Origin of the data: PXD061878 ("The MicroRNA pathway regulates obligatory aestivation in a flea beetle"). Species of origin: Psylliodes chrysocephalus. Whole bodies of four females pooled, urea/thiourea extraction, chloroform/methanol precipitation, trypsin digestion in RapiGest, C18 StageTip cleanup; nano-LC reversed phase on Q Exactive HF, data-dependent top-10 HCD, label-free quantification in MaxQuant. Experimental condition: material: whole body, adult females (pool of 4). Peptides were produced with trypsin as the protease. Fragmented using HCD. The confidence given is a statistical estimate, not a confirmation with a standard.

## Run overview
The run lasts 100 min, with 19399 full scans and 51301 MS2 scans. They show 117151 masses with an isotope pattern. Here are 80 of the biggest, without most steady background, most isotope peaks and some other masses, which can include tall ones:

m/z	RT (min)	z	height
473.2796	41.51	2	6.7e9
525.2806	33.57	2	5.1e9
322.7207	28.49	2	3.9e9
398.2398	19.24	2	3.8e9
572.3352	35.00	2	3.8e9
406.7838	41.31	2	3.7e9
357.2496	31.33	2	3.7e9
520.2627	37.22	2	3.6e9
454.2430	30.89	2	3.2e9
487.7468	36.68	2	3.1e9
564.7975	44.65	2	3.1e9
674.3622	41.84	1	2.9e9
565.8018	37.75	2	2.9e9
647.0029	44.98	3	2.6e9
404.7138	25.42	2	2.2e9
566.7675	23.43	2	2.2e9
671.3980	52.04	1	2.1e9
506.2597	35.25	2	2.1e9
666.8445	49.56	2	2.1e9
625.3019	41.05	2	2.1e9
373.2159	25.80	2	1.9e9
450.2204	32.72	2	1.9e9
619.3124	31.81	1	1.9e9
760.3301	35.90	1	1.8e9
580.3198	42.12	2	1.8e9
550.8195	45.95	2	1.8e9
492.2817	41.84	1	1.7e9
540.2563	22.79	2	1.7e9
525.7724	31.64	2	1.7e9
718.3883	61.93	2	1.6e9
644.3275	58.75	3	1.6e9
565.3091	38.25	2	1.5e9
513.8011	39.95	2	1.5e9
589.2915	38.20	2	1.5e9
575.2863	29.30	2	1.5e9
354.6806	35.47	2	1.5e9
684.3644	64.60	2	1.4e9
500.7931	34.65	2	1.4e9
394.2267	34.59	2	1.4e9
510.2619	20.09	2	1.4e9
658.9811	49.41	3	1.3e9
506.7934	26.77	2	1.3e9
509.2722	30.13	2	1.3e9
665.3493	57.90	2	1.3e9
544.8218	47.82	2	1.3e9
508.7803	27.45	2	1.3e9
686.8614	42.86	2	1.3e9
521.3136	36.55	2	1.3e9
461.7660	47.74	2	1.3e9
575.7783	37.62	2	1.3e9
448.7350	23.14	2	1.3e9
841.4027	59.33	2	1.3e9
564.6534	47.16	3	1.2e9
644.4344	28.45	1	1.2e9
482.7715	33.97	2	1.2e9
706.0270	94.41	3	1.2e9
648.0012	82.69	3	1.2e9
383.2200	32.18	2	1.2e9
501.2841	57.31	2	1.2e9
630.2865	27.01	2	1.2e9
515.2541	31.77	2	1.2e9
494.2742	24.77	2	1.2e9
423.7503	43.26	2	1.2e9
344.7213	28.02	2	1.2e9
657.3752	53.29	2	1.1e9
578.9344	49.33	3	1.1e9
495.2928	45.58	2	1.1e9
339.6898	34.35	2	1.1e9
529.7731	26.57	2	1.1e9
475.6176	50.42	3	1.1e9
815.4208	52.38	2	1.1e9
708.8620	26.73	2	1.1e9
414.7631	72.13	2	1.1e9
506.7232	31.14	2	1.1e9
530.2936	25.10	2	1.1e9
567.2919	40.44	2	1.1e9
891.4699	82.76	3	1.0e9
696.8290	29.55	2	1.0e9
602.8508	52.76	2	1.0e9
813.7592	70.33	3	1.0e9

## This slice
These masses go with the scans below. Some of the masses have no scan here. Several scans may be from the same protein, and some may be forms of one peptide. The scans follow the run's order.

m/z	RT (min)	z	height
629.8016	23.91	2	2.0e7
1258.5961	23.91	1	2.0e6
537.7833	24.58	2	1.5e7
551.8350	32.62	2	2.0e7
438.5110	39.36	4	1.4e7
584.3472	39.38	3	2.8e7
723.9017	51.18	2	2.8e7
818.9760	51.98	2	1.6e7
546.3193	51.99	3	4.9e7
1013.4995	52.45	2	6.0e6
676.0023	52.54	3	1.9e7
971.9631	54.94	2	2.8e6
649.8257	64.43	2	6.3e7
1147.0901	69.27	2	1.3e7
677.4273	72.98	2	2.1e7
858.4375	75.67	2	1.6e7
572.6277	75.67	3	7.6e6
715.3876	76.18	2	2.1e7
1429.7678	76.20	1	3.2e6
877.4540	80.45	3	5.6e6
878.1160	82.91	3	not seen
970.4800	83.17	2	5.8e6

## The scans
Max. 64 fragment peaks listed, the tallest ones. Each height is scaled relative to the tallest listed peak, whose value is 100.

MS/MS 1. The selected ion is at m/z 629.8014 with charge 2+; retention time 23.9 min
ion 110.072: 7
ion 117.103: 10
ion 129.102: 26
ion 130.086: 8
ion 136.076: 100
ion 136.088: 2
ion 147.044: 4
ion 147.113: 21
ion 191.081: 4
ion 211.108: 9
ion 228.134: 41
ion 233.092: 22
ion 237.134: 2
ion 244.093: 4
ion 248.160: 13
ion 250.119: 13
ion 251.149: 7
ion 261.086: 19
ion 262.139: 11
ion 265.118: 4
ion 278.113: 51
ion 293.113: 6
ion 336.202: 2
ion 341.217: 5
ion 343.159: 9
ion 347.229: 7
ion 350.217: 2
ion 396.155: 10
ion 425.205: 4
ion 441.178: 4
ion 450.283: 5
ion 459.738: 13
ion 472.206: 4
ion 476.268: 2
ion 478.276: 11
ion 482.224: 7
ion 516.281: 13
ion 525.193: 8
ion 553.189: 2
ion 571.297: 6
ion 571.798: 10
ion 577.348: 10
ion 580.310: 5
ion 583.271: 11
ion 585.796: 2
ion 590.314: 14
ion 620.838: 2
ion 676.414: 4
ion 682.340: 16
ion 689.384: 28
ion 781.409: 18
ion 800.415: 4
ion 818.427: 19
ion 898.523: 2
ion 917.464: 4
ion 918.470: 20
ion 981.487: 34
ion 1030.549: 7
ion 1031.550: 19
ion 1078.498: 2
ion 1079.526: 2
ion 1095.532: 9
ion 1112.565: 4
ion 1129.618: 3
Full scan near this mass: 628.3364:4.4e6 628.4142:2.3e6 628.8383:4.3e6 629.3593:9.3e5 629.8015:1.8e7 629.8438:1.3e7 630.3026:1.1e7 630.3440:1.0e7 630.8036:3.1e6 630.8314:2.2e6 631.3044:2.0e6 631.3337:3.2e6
Marked peaks: y1 +K (147.113) | y2 +T (248.160) | y3 +V (347.229) | y4 +E (476.268) | y5 +N (590.314) | y6 +V (689.384) | y7 +E (818.427) | y8 +Y (981.487) | y9 +N (1095.532) | b2 +YN (278.113) | b3 +Y (441.178) | y1-18 (129.102) | y1-17 (130.086) | y7-18 (800.415) | y9-17 (1078.498) | b2-17 (261.086) | b4-17 (553.189) | a2 (250.119) | internal NE (244.093) | internal YE-28 (265.118) | internal YE (293.113) | internal EVN (343.159) | internal EVNE (472.206) | imm Y (136.076)
Potential peptides:
- YNYEVNEVTK (99%)
From: Inter-alpha-trypsin inhibitor heavy chain H4-like (PSYICH_LOCUS13579, A0A9P0D302)

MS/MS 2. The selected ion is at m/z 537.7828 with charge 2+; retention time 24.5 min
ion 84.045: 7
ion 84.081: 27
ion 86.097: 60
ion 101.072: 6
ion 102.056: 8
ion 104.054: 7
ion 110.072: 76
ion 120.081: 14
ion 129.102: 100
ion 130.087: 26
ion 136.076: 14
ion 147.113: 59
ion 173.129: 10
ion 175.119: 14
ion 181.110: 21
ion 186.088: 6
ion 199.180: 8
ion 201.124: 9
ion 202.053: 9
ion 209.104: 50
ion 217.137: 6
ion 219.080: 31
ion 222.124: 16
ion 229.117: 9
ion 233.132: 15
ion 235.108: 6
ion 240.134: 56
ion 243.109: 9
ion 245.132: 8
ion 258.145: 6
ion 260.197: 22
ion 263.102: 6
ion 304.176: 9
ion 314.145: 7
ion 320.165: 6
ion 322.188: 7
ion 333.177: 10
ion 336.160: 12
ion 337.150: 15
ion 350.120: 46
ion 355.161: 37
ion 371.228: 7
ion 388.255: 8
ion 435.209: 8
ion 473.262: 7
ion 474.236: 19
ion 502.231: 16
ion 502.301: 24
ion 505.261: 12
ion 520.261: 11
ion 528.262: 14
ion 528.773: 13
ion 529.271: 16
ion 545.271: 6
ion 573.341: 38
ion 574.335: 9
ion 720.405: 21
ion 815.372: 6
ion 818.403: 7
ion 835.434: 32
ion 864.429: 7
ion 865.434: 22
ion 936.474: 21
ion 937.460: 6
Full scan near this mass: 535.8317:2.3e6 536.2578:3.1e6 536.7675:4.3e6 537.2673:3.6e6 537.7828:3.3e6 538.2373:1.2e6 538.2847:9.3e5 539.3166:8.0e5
Marked peaks: y1 +K (147.113) | y2 +L (260.197) | y3 +Q (388.255) | y4 +N (502.301) | y5 +A (573.341) | y6 +F (720.405) | y7 +D (835.434) | b2 +[Gln->pyro-Glu]-QK (240.134) | b3 +D (355.161) | b4 +F (502.231) | b7 +ANQ (815.372) | y1-18 (129.102) | y1-17 (130.087) | y3-17 (371.228) | y7-17 (818.403) | y8-18(2+) (473.262) | b2-18 (222.124) | b3-18 (337.150) | b4-17(2+) (243.109) | a1 (84.045) | a4 (474.236) | p-18(2+) (528.773) | p-17(2+) (529.271) | internal AN (186.088) | internal DF-28 (235.108) | internal DF (263.102) | internal ANQ (314.145) | imm K-17 (84.081) | imm L/I (86.097) | imm Q (101.072) | imm F (120.081)
Potential peptides:
- [Gln->pyro-Glu]-QKDFANQLK (99%)
From: Inter-alpha-trypsin inhibitor heavy chain H4-like (PSYICH_LOCUS13579, A0A9P0D302)

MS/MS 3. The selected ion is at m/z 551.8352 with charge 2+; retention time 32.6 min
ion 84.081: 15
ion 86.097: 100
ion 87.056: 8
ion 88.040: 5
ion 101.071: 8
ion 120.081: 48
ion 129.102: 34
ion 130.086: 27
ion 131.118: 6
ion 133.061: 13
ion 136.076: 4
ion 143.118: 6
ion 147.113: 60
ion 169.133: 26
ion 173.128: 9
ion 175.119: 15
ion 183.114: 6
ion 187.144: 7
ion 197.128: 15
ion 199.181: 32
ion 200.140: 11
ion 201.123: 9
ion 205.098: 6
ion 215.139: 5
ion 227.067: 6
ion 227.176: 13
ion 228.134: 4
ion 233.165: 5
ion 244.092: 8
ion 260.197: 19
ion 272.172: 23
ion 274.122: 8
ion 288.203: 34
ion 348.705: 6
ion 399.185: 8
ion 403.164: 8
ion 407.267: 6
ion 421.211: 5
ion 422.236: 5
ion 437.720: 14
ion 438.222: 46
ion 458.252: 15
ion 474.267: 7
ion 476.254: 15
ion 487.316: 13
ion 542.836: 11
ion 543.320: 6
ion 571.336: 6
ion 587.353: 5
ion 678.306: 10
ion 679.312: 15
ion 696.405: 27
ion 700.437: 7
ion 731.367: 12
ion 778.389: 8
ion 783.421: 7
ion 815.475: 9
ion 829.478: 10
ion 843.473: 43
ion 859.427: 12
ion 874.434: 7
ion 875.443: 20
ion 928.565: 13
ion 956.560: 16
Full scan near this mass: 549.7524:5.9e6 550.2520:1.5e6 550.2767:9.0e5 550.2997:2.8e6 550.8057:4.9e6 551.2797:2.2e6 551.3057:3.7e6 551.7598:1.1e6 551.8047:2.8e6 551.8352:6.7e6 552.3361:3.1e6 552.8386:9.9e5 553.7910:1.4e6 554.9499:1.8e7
Marked peaks: y1 +K (147.113) | y2 +I (260.197) | y3 +F (407.267) | y8(2+) (487.316) | b6 (696.405) | b6(2+) (348.705) | b7 +F (843.473) | b7(2+) (422.236) | b8 +I (956.560) | y1-18 (129.102) | y1-17 (130.086) | a7 (815.475) | a8 (928.565) | p-18(2+) (542.836) | p-17(2+) (543.320) | imm K-17 (84.081) | imm L/I (86.097) | imm F (120.081)
Potential peptides:
- ESRPLLFIK (85%)
From: Inter-alpha-trypsin inhibitor heavy chain H4-like (PSYICH_LOCUS13579, A0A9P0D302)

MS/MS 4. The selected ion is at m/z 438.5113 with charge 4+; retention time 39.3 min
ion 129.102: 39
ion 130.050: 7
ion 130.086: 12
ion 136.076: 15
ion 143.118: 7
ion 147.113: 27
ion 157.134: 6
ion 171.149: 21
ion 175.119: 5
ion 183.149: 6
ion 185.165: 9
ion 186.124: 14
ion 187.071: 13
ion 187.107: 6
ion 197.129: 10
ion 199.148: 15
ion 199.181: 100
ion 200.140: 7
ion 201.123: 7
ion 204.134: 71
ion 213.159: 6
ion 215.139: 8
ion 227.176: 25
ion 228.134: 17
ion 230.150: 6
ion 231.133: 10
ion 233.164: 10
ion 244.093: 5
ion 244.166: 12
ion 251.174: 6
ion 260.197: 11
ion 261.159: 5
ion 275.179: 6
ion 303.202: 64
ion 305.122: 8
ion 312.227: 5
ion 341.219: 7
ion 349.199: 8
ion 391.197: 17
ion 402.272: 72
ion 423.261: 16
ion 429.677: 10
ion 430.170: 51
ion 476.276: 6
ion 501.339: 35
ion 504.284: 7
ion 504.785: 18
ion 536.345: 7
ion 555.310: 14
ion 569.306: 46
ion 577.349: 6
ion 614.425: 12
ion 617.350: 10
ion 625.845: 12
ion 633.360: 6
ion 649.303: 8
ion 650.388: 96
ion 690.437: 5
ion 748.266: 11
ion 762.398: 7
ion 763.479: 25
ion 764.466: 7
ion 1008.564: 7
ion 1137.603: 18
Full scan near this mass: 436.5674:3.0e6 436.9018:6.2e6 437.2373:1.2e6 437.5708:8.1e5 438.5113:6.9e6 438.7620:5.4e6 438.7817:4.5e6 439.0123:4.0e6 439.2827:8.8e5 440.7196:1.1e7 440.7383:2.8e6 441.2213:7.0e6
Marked peaks: y1 +K (147.113) | y2 +G (204.134) | y3 +V (303.202) | y4 +V (402.272) | y5 +V (501.339) | y5(2+) (251.174) | y6 +L (614.425) | b2 +TK (230.150) | b5 +HPI (577.349) | b6 +L (690.437) | b9(2+) +FGG (476.276) | b10 +G (1008.564) | b10(2+) (504.785) | b11 +E (1137.603) | b11(2+) (569.306) | b12(2+) +L (625.845) | y1-18 (129.102) | y1-17 (130.086) | y2-18 (186.124) | y2-17 (187.107) | b3-18 (349.199) | internal GGE (244.093) | internal LVV (312.227)
Potential peptides:
- TKHPILFGGGELVVVGK (99%)
From: Inter-alpha-trypsin inhibitor heavy chain H4-like (PSYICH_LOCUS13579, A0A9P0D302)
Probable second peptide in the scan: LINIYIK/2 at m/z 438.78, with b2 (227.176) | y2 (260.197) | b3 (341.219) | y3 (423.261) | y4 (536.345) | y5 (650.388)

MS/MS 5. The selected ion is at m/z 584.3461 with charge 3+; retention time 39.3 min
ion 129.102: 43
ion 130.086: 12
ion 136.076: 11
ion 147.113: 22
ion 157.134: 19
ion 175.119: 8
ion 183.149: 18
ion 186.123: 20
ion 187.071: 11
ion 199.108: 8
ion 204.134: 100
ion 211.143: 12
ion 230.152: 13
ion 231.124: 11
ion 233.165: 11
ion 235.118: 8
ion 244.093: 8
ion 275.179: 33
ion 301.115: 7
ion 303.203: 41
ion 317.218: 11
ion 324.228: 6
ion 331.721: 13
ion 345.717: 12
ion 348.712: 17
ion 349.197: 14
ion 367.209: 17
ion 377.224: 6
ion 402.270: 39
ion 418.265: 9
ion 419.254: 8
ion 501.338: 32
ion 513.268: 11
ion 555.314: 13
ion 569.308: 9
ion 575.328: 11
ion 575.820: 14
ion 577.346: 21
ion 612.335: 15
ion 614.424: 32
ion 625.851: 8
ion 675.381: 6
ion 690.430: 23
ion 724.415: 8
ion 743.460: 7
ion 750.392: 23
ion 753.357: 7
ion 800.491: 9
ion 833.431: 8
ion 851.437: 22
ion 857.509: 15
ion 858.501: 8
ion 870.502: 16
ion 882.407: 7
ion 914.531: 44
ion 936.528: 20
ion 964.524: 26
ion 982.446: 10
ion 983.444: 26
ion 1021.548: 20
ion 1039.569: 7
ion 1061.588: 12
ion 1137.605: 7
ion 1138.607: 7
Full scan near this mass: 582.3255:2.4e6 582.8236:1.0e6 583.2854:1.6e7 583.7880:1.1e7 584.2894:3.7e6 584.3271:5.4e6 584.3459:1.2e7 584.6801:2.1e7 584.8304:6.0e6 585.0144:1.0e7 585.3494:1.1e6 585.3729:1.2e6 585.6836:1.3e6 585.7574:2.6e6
The same neutral mass as scan 4, at another charge and at about the same time. The peaks in common include that scan's b11(2+), b12(2+), y1, y2, y3, y4, y5 and y6.
Marked peaks: y1 +K (147.113) | y2 +G (204.134) | y3 +V (303.203) | y4 +V (402.270) | y5 +V (501.338) | y6 +L (614.424) | y7 +E (743.460) | y8 +G (800.491) | y9 +G (857.509) | y10 +G (914.531) | y11 +F (1061.588) | b2 +TK (230.152) | b3 +H (367.209) | b5 +PI (577.346) | b6 +L (690.430) | b6(2+) (345.717) | b7(2+) +F (419.254) | b11 (1137.605) | b11(2+) (569.308) | b12(2+) +L (625.851) | b13(2+) +V (675.381) | y1-18 (129.102) | y1-17 (130.086) | y2-18 (186.123) | b3-18 (349.197) | internal PI-28 (183.149) | internal GE (187.071) | internal PI (211.143) | internal HP (235.118) | internal GGE (244.093) | internal GGGE (301.115) | internal PIL (324.228) | b11 M+1 (1138.607)
Potential peptides:
- TKHPILFGGGELVVVGK (99%)
From: Inter-alpha-trypsin inhibitor heavy chain H4-like (PSYICH_LOCUS13579, A0A9P0D302)
Probable second peptide in the scan: RLGFFETLGK/2 at m/z 584.33, with y3 (317.218) | y4 (418.265) | b6 (750.392) | b7 (851.437) | b8 (964.524) | b9 (1021.548)

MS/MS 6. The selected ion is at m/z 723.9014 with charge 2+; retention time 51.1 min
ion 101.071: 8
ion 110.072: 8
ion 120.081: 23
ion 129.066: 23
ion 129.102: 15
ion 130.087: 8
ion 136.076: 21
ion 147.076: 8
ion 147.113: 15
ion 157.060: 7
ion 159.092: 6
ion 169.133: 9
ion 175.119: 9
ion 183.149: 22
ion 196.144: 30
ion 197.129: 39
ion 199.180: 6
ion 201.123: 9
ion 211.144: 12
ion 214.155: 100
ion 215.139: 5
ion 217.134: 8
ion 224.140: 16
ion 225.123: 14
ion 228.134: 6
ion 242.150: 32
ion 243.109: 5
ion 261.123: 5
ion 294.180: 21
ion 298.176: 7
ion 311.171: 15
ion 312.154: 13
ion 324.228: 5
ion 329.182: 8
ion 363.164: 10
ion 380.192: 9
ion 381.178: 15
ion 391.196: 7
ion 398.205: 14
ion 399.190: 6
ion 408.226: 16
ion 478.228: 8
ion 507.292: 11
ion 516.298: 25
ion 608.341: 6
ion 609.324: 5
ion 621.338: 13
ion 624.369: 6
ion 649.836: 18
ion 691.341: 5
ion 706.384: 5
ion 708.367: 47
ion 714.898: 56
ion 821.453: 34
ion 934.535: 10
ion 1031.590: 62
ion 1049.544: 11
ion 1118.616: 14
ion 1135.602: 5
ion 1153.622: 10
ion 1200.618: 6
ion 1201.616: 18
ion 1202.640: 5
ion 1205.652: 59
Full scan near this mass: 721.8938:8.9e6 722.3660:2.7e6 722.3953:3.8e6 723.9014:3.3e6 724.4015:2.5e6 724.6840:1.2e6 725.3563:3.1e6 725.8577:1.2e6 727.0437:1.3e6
Marked peaks: y1 +K (147.113) | y2 +F (294.180) | y3 +N (408.226) | y4 +V (507.292) | y5 +N (621.338) | y6 +S (708.367) | y7 +L (821.453) | y8 +L (934.535) | y9 +P (1031.590) | y9(2+) (516.298) | y10 +S (1118.616) | y11 +S (1205.652) | b2 +QI (242.150) | b3 +S (329.182) | b11 (1153.622) | y1-18 (129.102) | y1-17 (130.087) | y3-17 (391.196) | y6-17 (691.341) | b2-18 (224.140) | b2-17 (225.123) | b3-18 (311.171) | b3-17 (312.154) | b4-18 (398.205) | b4-17 (399.190) | b6-18 (608.341) | b6-17 (609.324) | b11-18 (1135.602) | a1 (101.071) | a2 (214.155) | p-18(2+) (714.898) | internal PL-28 (183.149) | internal IS (201.123) | internal PL (211.144) | internal SPL (298.176) | internal PLL (324.228) | internal PLLSNV (624.369) | imm F (120.081)
Potential peptides:
- QISSPLLSNVNFK (99%)
From: Inter-alpha-trypsin inhibitor heavy chain H4-like (PSYICH_LOCUS13579, A0A9P0D302)

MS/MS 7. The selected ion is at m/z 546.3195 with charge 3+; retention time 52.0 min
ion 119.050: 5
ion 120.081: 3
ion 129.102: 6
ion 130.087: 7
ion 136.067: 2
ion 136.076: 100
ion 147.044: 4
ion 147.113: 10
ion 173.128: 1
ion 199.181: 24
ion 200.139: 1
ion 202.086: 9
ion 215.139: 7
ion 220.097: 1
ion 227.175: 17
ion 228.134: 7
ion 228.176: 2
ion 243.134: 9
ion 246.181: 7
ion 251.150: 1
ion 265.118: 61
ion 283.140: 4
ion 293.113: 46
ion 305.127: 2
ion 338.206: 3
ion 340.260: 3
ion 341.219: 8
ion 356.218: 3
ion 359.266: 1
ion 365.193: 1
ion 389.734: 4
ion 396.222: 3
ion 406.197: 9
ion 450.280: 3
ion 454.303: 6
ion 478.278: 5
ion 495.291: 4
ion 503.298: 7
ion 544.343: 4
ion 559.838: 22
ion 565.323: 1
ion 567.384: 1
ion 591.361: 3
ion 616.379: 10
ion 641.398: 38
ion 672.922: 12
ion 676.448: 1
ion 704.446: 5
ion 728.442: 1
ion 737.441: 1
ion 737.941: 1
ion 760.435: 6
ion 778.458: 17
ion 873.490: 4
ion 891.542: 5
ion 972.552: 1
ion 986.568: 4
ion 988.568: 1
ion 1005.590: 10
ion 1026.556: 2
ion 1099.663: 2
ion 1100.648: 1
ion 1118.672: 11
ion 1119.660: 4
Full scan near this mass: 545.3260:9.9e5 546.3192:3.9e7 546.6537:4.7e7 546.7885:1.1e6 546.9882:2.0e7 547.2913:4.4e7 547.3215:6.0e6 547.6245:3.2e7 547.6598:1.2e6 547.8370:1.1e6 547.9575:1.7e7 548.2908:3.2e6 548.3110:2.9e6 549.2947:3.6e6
Marked peaks: y1 +K (147.113) | y2 +V (246.181) | y3 +I (359.266) | y5 +GQ (544.343) | y6 +P (641.398) | y7 +H (778.458) | y7(2+) (389.734) | y8 +I (891.542) | y9 +N (1005.590) | y9(2+) (503.298) | y10 +L (1118.672) | y10(2+) (559.838) | y11(2+) +I (616.379) | y12(2+) +L (672.922) | y13(2+) +E (737.441) | b2 +YE (293.113) | b3 +L (406.197) | y1-18 (129.102) | y1-17 (130.087) | y13-18(2+) (728.442) | a2 (265.118) | internal LI-28 (199.181) | internal LN-28 (200.139) | internal EL-28 (215.139) | internal LI (227.175) | internal LN (228.134) | internal EL (243.134) | internal IH (251.150) | internal PGQ (283.140) | internal ELI-18 (338.206) | internal LIL (340.260) | internal ILN (341.219) | internal ELI (356.218) | internal NIH (365.193) | internal PGQI (396.222) | internal LILN (454.303) | internal LNIH (478.278) | internal PGQIV (495.291) | imm Y (136.076) | y13(2+) M+1 (737.941)
Potential peptides:
- YELILNIHPGQIVK (99%)
From: Inter-alpha-trypsin inhibitor heavy chain H4-like (PSYICH_LOCUS13579, A0A9P0D302)

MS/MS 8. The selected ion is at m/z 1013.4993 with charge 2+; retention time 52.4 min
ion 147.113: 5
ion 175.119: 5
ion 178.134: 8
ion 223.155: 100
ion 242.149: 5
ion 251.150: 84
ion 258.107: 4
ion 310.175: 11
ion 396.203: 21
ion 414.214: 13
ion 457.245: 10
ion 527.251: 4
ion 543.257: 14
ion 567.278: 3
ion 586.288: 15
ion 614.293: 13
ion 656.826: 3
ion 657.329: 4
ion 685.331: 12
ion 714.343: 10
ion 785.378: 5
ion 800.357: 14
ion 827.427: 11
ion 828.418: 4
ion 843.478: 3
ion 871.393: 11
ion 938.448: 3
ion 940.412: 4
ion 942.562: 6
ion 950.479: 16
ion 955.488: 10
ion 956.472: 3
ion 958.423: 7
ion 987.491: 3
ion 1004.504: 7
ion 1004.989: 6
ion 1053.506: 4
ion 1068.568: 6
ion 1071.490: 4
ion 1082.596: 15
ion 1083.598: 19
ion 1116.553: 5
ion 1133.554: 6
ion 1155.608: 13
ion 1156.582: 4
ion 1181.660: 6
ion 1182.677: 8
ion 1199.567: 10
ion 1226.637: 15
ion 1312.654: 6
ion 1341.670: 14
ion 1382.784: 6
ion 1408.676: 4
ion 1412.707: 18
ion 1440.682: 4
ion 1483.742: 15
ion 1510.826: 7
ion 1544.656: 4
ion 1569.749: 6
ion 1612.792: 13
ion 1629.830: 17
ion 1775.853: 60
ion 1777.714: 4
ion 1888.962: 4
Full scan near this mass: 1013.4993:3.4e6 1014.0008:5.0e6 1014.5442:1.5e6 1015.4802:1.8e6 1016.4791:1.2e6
Marked peaks: y1 +K (147.113) | y2 +Y (310.175) | y3 +F (457.245) | y4 +E (586.288) | y5 +Q (714.343) | y6 +L (827.427) | y7 +Q (955.488) | y8 +L (1068.568) | y9 +S (1155.608) | y10 +A (1226.637) | y11 +D (1341.670) | y12 +A (1412.707) | y13 +A (1483.742) | y14 +E (1612.792) | y15 +Y (1775.853) | b2 +HI (251.150) | b3 +Y (414.214) | b4 +E (543.257) | b5 +A (614.293) | b6 +A (685.331) | b7 +D (800.357) | b8 +A (871.393) | b9 +S (958.423) | b11 +LQ (1199.567) | b12 +L (1312.654) | b12(2+) (656.826) | b14 +QE (1569.749) | b14(2+) (785.378) | y7-17 (938.448) | b3-18 (396.203) | b9-18 (940.412) | b10-18 (1053.506) | b10-18(2+) (527.251) | a2 (223.155) | p-18(2+) (1004.504) | p-17(2+) (1004.989) | internal LQ (242.149) | internal QE (258.107) | b12(2+) M+1 (657.329)
Potential peptides:
- HIYEAADASLQLQEFYK (99%)
From: Inter-alpha-trypsin inhibitor heavy chain H4-like (PSYICH_LOCUS13579, A0A9P0D302)

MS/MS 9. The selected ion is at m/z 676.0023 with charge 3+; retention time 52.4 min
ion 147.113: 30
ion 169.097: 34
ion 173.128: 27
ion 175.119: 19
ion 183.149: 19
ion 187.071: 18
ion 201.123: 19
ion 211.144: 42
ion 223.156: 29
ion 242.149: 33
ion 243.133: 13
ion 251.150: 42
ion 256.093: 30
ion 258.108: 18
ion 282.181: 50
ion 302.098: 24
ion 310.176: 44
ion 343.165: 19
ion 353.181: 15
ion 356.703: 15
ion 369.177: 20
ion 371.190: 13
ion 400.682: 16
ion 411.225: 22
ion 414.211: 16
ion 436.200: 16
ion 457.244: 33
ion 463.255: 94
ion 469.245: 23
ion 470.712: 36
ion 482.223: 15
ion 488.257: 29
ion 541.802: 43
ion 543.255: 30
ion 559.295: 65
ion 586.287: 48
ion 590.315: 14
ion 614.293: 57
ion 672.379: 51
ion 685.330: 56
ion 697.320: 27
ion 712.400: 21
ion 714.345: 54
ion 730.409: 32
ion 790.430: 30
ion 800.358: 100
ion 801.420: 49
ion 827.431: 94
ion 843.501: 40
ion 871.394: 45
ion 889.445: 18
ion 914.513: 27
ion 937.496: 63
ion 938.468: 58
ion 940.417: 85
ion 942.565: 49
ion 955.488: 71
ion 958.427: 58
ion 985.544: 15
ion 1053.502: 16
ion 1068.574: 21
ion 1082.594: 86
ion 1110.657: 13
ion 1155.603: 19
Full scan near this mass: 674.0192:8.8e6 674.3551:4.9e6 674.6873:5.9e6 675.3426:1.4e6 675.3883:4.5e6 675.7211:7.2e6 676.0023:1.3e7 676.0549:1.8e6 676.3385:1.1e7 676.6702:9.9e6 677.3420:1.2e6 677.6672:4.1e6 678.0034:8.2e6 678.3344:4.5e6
The same neutral mass as scan 8, in a different charge state and at about the same time. Shared peaks include that scan's y2, y3, y4, y5, y6, y7, y8 and y9.
Marked peaks: y1 +K (147.113) | y2 +Y (310.176) | y3 +F (457.244) | y4 +E (586.287) | y5 +Q (714.345) | y6 +L (827.431) | y7 +Q (955.488) | y8 +L (1068.574) | y9 +S (1155.603) | b2 +HI (251.150) | b3 +Y (414.211) | b4 +E (543.255) | b5 +A (614.293) | b6 +A (685.330) | b6(2+) (343.165) | b7 +D (800.358) | b7(2+) (400.682) | b8 +A (871.394) | b8(2+) (436.200) | b9 +S (958.427) | y5-17 (697.320) | y7-17 (938.468) | y7-18(2+) (469.245) | b9-18 (940.417) | b9-18(2+) (470.712) | b10-18 (1053.502) | a2 (223.156) | internal SL-28 (173.128) | internal AD (187.071) | internal SL (201.123) | internal LQ (242.149) | internal QE (258.108) | internal LQE-18 (353.181) | internal LQE (371.190)
Potential peptides:
- HIYEAADASLQLQEFYK (99%)
From: Inter-alpha-trypsin inhibitor heavy chain H4-like (PSYICH_LOCUS13579, A0A9P0D302)
Probable second peptide in the scan: EDGIFSIEVNTK/2 at m/z 676.34, with b3 (302.098) | y5 (590.315) | y7 (790.430) | y8 (937.496)

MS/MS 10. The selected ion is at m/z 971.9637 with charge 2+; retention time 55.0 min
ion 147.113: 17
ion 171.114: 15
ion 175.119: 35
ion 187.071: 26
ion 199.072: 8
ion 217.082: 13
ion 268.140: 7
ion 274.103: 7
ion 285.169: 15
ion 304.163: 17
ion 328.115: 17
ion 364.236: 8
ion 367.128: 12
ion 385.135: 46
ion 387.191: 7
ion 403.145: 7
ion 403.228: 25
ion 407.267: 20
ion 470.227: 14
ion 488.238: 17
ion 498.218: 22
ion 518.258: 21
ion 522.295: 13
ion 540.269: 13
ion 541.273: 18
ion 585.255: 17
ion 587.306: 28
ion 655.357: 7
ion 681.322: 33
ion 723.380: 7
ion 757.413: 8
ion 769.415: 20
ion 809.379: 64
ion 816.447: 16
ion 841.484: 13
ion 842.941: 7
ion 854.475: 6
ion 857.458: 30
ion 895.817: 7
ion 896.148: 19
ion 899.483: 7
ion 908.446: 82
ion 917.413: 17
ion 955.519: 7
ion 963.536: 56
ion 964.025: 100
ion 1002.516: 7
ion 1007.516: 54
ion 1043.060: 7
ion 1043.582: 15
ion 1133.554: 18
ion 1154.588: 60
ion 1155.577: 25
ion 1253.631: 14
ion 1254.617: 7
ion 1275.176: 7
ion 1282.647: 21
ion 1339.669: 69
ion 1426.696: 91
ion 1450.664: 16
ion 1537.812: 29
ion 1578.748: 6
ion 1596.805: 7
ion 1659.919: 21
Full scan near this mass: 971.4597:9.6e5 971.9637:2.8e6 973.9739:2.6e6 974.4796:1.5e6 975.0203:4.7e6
Marked peaks: y1 +R (175.119) | y2 +E (304.163) | y3 +V (403.228) | y4 +D (518.258) | y5 +Y (681.322) | y6 +Q (809.379) | y7 +V (908.446) | y8 +V (1007.516) | y9 +F (1154.588) | y10 +Q (1282.647) | y11 +G (1339.669) | y12 +S (1426.696) | y14 +GL (1596.805) | b2 +ES (217.082) | b4 +EG (403.145) | b11 (1133.554) | b2-18 (199.072) | b3-18 (328.115) | b4-18 (385.135) | b5-18 (498.218) | b6-18 (585.255) | b9-18 (917.413) | internal GL (171.114) | internal EG (187.071) | internal SEG (274.103) | internal SEGL (387.191)
Potential peptides:
- ESEGLSGQFVVQYDVER at M+1 (99%)
From: Inter-alpha-trypsin inhibitor heavy chain H4-like (PSYICH_LOCUS13579, A0A9P0D302)

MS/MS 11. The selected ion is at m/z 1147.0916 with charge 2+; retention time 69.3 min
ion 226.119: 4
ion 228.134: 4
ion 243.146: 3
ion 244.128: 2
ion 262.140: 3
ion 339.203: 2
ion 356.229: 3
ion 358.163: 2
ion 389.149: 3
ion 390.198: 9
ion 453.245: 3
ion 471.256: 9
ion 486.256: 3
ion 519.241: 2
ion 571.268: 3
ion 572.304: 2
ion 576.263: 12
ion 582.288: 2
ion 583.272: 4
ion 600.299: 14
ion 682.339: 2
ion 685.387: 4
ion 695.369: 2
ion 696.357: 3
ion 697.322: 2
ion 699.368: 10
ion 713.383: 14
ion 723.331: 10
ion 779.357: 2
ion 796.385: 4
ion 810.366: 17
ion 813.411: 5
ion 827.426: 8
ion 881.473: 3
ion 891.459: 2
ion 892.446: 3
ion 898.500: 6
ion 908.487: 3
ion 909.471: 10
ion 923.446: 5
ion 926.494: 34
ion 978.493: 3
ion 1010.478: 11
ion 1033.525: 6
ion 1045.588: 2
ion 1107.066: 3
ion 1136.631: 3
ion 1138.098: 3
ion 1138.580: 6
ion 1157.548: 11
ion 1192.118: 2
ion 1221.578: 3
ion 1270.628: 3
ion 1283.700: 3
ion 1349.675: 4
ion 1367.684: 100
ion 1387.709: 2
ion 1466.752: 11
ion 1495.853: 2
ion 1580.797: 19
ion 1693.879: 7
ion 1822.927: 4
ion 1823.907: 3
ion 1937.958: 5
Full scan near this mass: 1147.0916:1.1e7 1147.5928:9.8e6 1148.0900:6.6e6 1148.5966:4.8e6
Marked peaks: y2 +DK (262.140) | y4 +GA (390.198) | y5 +E (519.241) | y6 +G (576.263) | y7 +F (723.331) | y8 +S (810.366) | y9 +L (923.446) | y10 +S (1010.478) | y11 +F (1157.548) | y12 +I (1270.628) | y13 +P (1367.684) | y14 +V (1466.752) | y15 +N (1580.797) | y16 +I (1693.879) | y17 +E (1822.927) | y18 +D (1937.958) | y19(2+) +K (1033.525) | b2 +LN (228.134) | b3 +K (356.229) | b4 +D (471.256) | b5 +E (600.299) | b6 +I (713.383) | b7 +N (827.426) | b8 +V (926.494) | b10 +PI (1136.631) | b11 +F (1283.700) | y2-18 (244.128) | y13-18 (1349.675) | b3-17 (339.203) | b4-18 (453.245) | b5-18 (582.288) | b5-17 (583.272) | b6-18 (695.369) | b6-17 (696.357) | b8-18 (908.487) | b8-17 (909.471) | a5 (572.304) | a6 (685.387) | a8 (898.500) | p-17(2+) (1138.580) | internal NK (243.146) | internal DEI (358.163) | internal KDEI (486.256)
Potential peptides:
- LNKDEINVPIFSLSFGEGADK (99%)
From: Inter-alpha-trypsin inhibitor heavy chain H4-like (PSYICH_LOCUS13579, A0A9P0D302)

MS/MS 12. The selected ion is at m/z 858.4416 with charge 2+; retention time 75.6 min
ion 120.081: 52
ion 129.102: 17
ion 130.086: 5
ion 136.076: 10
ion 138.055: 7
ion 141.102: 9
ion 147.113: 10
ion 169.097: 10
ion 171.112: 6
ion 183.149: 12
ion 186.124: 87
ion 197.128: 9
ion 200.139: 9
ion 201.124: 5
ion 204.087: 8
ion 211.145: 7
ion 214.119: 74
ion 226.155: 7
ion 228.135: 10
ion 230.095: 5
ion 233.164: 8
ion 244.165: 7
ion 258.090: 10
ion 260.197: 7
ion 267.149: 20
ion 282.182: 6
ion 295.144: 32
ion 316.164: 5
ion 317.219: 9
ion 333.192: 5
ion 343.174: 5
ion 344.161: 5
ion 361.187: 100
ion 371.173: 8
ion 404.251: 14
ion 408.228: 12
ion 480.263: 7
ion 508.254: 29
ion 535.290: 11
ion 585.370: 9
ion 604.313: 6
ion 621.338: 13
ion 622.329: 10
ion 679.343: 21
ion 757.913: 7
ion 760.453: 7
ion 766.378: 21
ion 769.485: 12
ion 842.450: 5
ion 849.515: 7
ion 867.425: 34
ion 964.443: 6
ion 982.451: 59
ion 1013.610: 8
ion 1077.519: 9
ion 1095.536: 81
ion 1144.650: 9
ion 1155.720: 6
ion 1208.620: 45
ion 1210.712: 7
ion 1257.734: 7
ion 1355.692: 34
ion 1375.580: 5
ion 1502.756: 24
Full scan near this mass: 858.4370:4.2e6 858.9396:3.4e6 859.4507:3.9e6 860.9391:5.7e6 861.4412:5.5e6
Marked peaks: y1 +K (147.113) | y2 +L (260.197) | y3 +G (317.219) | y4 +S (404.251) | y5 +M (535.290) | y6 +S (622.329) | y7 +G (679.343) | y8 +S (766.378) | y9 +T (867.425) | y10 +D (982.451) | y11 +L (1095.536) | y12 +I (1208.620) | y13 +F (1355.692) | y14 +F (1502.756) | b2 +NV (214.119) | b3 +F (361.187) | b4 +F (508.254) | b5 +I (621.338) | y1-18 (129.102) | y1-17 (130.086) | y10-18 (964.443) | b3-18 (343.174) | b3-17 (344.161) | b5-17 (604.313) | b10-17 (1077.519) | a2 (186.124) | a3 (333.192) | a4 (480.263) | internal GL (171.112) | internal FF-28 (267.149) | internal FF (295.144) | internal FFI (408.228) | imm F (120.081)
Potential peptides:
- NVFFILDTSGSMSGLK (99%)
From: Inter-alpha-trypsin inhibitor heavy chain H4-like (PSYICH_LOCUS13579, A0A9P0D302)

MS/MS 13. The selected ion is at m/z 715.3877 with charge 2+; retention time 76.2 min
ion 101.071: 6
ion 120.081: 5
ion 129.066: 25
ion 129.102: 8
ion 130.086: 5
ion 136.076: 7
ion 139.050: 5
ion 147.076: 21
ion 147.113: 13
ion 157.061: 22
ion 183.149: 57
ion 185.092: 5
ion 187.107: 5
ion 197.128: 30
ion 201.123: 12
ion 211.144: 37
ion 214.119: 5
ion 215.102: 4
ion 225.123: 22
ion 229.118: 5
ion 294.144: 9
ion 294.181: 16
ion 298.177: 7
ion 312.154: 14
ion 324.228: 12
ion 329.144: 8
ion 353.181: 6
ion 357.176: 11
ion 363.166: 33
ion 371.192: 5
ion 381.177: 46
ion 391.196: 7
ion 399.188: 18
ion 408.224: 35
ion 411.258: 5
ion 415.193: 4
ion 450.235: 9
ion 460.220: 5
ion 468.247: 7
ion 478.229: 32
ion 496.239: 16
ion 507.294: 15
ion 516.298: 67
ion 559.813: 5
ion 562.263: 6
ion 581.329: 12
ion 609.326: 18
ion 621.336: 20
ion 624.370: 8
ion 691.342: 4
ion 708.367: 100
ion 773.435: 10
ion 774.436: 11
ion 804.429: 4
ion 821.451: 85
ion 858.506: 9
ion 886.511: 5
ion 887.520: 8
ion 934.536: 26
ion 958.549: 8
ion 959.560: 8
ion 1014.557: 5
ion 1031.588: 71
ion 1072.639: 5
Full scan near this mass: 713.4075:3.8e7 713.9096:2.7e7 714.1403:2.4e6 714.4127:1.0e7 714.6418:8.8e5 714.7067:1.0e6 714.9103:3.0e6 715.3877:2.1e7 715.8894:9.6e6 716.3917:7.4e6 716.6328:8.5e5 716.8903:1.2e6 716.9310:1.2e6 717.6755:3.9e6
Compared with scan 6, this peptide measures about 17.03 Da lighter. Shared peaks include scan 6's y3, y4, y5, y6, y7, y8, y9 and y9(2+). Moved by the same mass: that scan's b2 to 225.123, b3 to 312.154.
Marked peaks: y1 +K (147.113) | y2 +F (294.181) | y3 +N (408.224) | y4 +V (507.294) | y5 +N (621.336) | y6 +S (708.367) | y7 +L (821.451) | y8 +L (934.536) | y9 +P (1031.588) | y9(2+) (516.298) | y10(2+) +S (559.813) | b2 +[Gln->pyro-Glu]-QI (225.123) | b3 +S (312.154) | b4 +S (399.188) | b5 +P (496.239) | b6 +L (609.326) | y1-18 (129.102) | y1-17 (130.086) | y3-17 (391.196) | y6-17 (691.342) | y7-17 (804.429) | y9-17 (1014.557) | b3-18 (294.144) | b4-18 (381.177) | b5-18 (478.229) | a2 (197.128) | a4 (371.192) | a5 (468.247) | a6 (581.329) | internal PL-28 (183.149) | internal SP (185.092) | internal IS (201.123) | internal PL (211.144) | internal NV (214.119) | internal SPL (298.177) | internal PLL (324.228) | internal SPLL (411.258) | internal SNVN (415.193) | internal PLLSNV (624.370) | imm Q (101.071) | imm F (120.081)
Potential peptides:
- [Gln->pyro-Glu]-QISSPLLSNVNFK (99%)
From: Inter-alpha-trypsin inhibitor heavy chain H4-like (PSYICH_LOCUS13579, A0A9P0D302)

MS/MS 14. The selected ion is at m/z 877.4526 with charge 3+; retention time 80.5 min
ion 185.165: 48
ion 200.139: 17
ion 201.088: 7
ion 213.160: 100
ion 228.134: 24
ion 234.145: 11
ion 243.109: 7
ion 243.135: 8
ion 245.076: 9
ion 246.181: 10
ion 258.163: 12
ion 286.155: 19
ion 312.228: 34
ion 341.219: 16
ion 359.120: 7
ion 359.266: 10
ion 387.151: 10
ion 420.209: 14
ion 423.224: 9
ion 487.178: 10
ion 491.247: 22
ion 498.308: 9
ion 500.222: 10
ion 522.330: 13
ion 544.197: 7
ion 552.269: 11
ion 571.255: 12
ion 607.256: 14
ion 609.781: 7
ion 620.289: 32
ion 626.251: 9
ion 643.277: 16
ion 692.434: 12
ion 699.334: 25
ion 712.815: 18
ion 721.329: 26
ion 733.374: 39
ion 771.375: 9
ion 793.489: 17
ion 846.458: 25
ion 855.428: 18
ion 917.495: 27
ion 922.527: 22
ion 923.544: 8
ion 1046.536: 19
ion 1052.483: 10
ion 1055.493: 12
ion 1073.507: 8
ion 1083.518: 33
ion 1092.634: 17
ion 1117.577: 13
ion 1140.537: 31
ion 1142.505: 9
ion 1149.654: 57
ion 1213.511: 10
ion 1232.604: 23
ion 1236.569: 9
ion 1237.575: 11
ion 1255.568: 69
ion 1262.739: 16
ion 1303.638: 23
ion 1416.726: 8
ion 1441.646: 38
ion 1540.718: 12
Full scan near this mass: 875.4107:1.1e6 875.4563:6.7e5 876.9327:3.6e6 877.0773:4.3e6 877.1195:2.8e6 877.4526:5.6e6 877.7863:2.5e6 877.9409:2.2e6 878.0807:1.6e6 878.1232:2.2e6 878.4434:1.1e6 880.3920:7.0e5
Marked peaks: y2 +VK (246.181) | y3 +L (359.266) | y4 +Y (522.330) | y6 +GL (692.434) | y7 +T (793.489) | y8 +E (922.527) | y10 +GL (1092.634) | y11 +G (1149.654) | y12 +I (1262.739) | b2 +NL (228.134) | b3 +I (341.219) | b12 (1073.507) | b13 +Y (1236.569) | b12-18 (1055.493) | a2 (200.139) | b13 M+1 (1237.575)
Potential peptides:
- NLINGMGASGGTYMIGGLETGLYLVK at M+1 (99%)
From: Inter-alpha-trypsin inhibitor heavy chain H4-like (PSYICH_LOCUS13579, A0A9P0D302)

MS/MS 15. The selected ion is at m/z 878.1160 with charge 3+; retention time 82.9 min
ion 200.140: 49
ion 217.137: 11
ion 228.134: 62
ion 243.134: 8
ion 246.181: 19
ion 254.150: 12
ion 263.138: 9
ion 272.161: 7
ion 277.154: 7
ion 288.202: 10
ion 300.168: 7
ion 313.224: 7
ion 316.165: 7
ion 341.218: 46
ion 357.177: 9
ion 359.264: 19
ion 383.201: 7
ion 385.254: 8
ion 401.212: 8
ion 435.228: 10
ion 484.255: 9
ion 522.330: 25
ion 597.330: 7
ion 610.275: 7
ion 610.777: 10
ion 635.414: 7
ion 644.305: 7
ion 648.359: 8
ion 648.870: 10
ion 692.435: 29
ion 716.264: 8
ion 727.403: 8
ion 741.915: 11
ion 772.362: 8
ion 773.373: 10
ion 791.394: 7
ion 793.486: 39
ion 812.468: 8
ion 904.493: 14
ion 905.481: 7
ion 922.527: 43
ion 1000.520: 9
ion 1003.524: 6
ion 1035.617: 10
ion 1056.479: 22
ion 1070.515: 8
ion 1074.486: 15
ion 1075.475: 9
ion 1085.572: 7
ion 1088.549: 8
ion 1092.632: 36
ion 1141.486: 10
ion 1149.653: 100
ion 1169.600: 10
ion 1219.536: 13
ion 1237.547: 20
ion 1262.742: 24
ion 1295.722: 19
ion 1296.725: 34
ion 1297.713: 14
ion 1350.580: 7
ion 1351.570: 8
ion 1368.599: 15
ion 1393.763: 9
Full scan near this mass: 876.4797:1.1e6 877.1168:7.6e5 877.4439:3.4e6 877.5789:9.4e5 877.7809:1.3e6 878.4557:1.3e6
Marked peaks: y2 +VK (246.181) | y3 +L (359.264) | y4 +Y (522.330) | y5 +L (635.414) | y6 +G (692.435) | y7 +T (793.486) | y8 +E (922.527) | y9 +L (1035.617) | y10 +G (1092.632) | y11 +G (1149.653) | y12 +I (1262.742) | y13 +M (1393.763) | b2 +NL (228.134) | b3 +I (341.218) | b6 +N[Deamidated]GM (644.305) | b8 +GA (772.362) | b12 (1074.486) | b13 +Y (1237.547) | b14 +M (1368.599) | y8-17 (905.481) | b12-18 (1056.479) | b13-18 (1219.536) | b14-18 (1350.580) | b14-17 (1351.570) | a2 (200.140) | a3 (313.224) | internal LE (243.134) | internal TGL-18 (254.150) | internal TGL (272.161) | internal LY (277.154) | internal GGLE (357.177)
Potential peptides:
- NLIN[Deamidated]GMGASGGTYMIGGLETGLYLVK at M+2 (90%)
From: Inter-alpha-trypsin inhibitor heavy chain H4-like (PSYICH_LOCUS13579, A0A9P0D302)

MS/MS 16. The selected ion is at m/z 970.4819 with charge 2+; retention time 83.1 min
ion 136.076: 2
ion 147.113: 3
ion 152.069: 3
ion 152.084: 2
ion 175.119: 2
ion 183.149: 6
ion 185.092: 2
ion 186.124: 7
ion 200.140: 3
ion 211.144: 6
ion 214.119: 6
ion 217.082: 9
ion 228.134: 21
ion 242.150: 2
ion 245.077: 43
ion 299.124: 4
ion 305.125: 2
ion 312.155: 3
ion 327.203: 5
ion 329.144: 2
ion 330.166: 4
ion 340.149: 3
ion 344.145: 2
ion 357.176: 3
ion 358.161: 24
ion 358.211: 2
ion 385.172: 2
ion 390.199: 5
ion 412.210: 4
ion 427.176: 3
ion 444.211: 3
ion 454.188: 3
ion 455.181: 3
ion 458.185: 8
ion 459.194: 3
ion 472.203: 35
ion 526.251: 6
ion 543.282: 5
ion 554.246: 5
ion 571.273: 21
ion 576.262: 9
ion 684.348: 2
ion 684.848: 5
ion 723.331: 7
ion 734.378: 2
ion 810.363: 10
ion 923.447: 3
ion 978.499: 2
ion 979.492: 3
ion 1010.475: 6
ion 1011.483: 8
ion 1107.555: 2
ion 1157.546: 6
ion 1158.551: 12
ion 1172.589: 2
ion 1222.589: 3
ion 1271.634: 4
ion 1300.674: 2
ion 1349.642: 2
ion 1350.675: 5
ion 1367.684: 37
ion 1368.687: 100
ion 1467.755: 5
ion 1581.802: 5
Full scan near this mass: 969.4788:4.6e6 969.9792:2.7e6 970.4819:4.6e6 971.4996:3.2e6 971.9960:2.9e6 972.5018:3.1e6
Marked peaks: y1 +K (147.113) | y4 +GAD (390.199) | y6 +GE (576.262) | y7 +F (723.331) | y8 +S (810.363) | y9 +L (923.447) | y10 +S (1010.475) | y11 +F (1157.546) | y13 +PI (1367.684) | y13(2+) (684.348) | b2 +DE (245.077) | b3 +I (358.161) | b4 +N (472.203) | b5 +V (571.273) | b3-18 (340.149) | b4-17 (455.181) | b5-17 (554.246) | a2 (217.082) | a3 (330.166) | a4 (444.211) | internal PI-28 (183.149) | internal NV-28 (186.124) | internal IN-28 (200.140) | internal PI (211.144) | internal NV (214.119) | internal IN (228.134) | internal INV (327.203) | internal EIN (357.176) | internal PIF (358.211) | y13(2+) M+1 (684.848) | y10 M+1 (1011.483) | y11 M+1 (1158.551) | y13 M+1 (1368.687)
Potential peptides:
- DEINVPIFSLSFGEGADK at M+2 (99%)
From: Inter-alpha-trypsin inhibitor heavy chain H4-like (PSYICH_LOCUS13579, A0A9P0D302)

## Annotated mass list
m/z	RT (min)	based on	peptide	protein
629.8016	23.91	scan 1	YNYEVNEVTK	Inter-alpha-trypsin inhibitor heavy chain H4-like (A0A9P0D302)
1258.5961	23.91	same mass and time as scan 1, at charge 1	YNYEVNEVTK	Inter-alpha-trypsin inhibitor heavy chain H4-like (A0A9P0D302)
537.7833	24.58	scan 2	[Gln->pyro-Glu]-QKDFANQLK	Inter-alpha-trypsin inhibitor heavy chain H4-like (A0A9P0D302)
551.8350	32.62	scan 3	ESRPLLFIK	Inter-alpha-trypsin inhibitor heavy chain H4-like (A0A9P0D302)
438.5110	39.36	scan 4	TKHPILFGGGELVVVGK	Inter-alpha-trypsin inhibitor heavy chain H4-like (A0A9P0D302)
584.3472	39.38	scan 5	TKHPILFGGGELVVVGK	Inter-alpha-trypsin inhibitor heavy chain H4-like (A0A9P0D302)
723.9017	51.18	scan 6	QISSPLLSNVNFK	Inter-alpha-trypsin inhibitor heavy chain H4-like (A0A9P0D302)
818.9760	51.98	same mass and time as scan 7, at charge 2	YELILNIHPGQIVK	Inter-alpha-trypsin inhibitor heavy chain H4-like (A0A9P0D302)
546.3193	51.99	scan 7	YELILNIHPGQIVK	Inter-alpha-trypsin inhibitor heavy chain H4-like (A0A9P0D302)
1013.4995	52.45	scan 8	HIYEAADASLQLQEFYK	Inter-alpha-trypsin inhibitor heavy chain H4-like (A0A9P0D302)
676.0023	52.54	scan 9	HIYEAADASLQLQEFYK	Inter-alpha-trypsin inhibitor heavy chain H4-like (A0A9P0D302)
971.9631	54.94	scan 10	ESEGLSGQFVVQYDVER at M+1	Inter-alpha-trypsin inhibitor heavy chain H4-like (A0A9P0D302)
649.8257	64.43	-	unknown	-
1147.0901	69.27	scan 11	LNKDEINVPIFSLSFGEGADK	Inter-alpha-trypsin inhibitor heavy chain H4-like (A0A9P0D302)
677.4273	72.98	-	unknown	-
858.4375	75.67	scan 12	NVFFILDTSGSMSGLK	Inter-alpha-trypsin inhibitor heavy chain H4-like (A0A9P0D302)
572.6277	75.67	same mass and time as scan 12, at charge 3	NVFFILDTSGSMSGLK	Inter-alpha-trypsin inhibitor heavy chain H4-like (A0A9P0D302)
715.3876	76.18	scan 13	[Gln->pyro-Glu]-QISSPLLSNVNFK	Inter-alpha-trypsin inhibitor heavy chain H4-like (A0A9P0D302)
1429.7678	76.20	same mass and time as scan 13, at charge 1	[Gln->pyro-Glu]-QISSPLLSNVNFK	Inter-alpha-trypsin inhibitor heavy chain H4-like (A0A9P0D302)
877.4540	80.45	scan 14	NLINGMGASGGTYMIGGLETGLYLVK at M+1	Inter-alpha-trypsin inhibitor heavy chain H4-like (A0A9P0D302)
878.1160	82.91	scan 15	NLIN[Deamidated]GMGASGGTYMIGGLETGLYLVK at M+2	Inter-alpha-trypsin inhibitor heavy chain H4-like (A0A9P0D302)
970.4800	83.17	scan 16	DEINVPIFSLSFGEGADK at M+2	Inter-alpha-trypsin inhibitor heavy chain H4-like (A0A9P0D302)

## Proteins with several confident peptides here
- Scans 1, 2, 3, 4, 5, 6, 7, 8, 9, 10, 11, 12, 13, 14, 15 and 16: 12 peptides of Inter-alpha-trypsin inhibitor heavy chain H4-like (PSYICH_LOCUS13579, A0A9P0D302). These scans cover residues 169-182, 192-200, 242-250, 253-269, 298-313, 389-414, 456-476 and 492-548 of its 847 residues.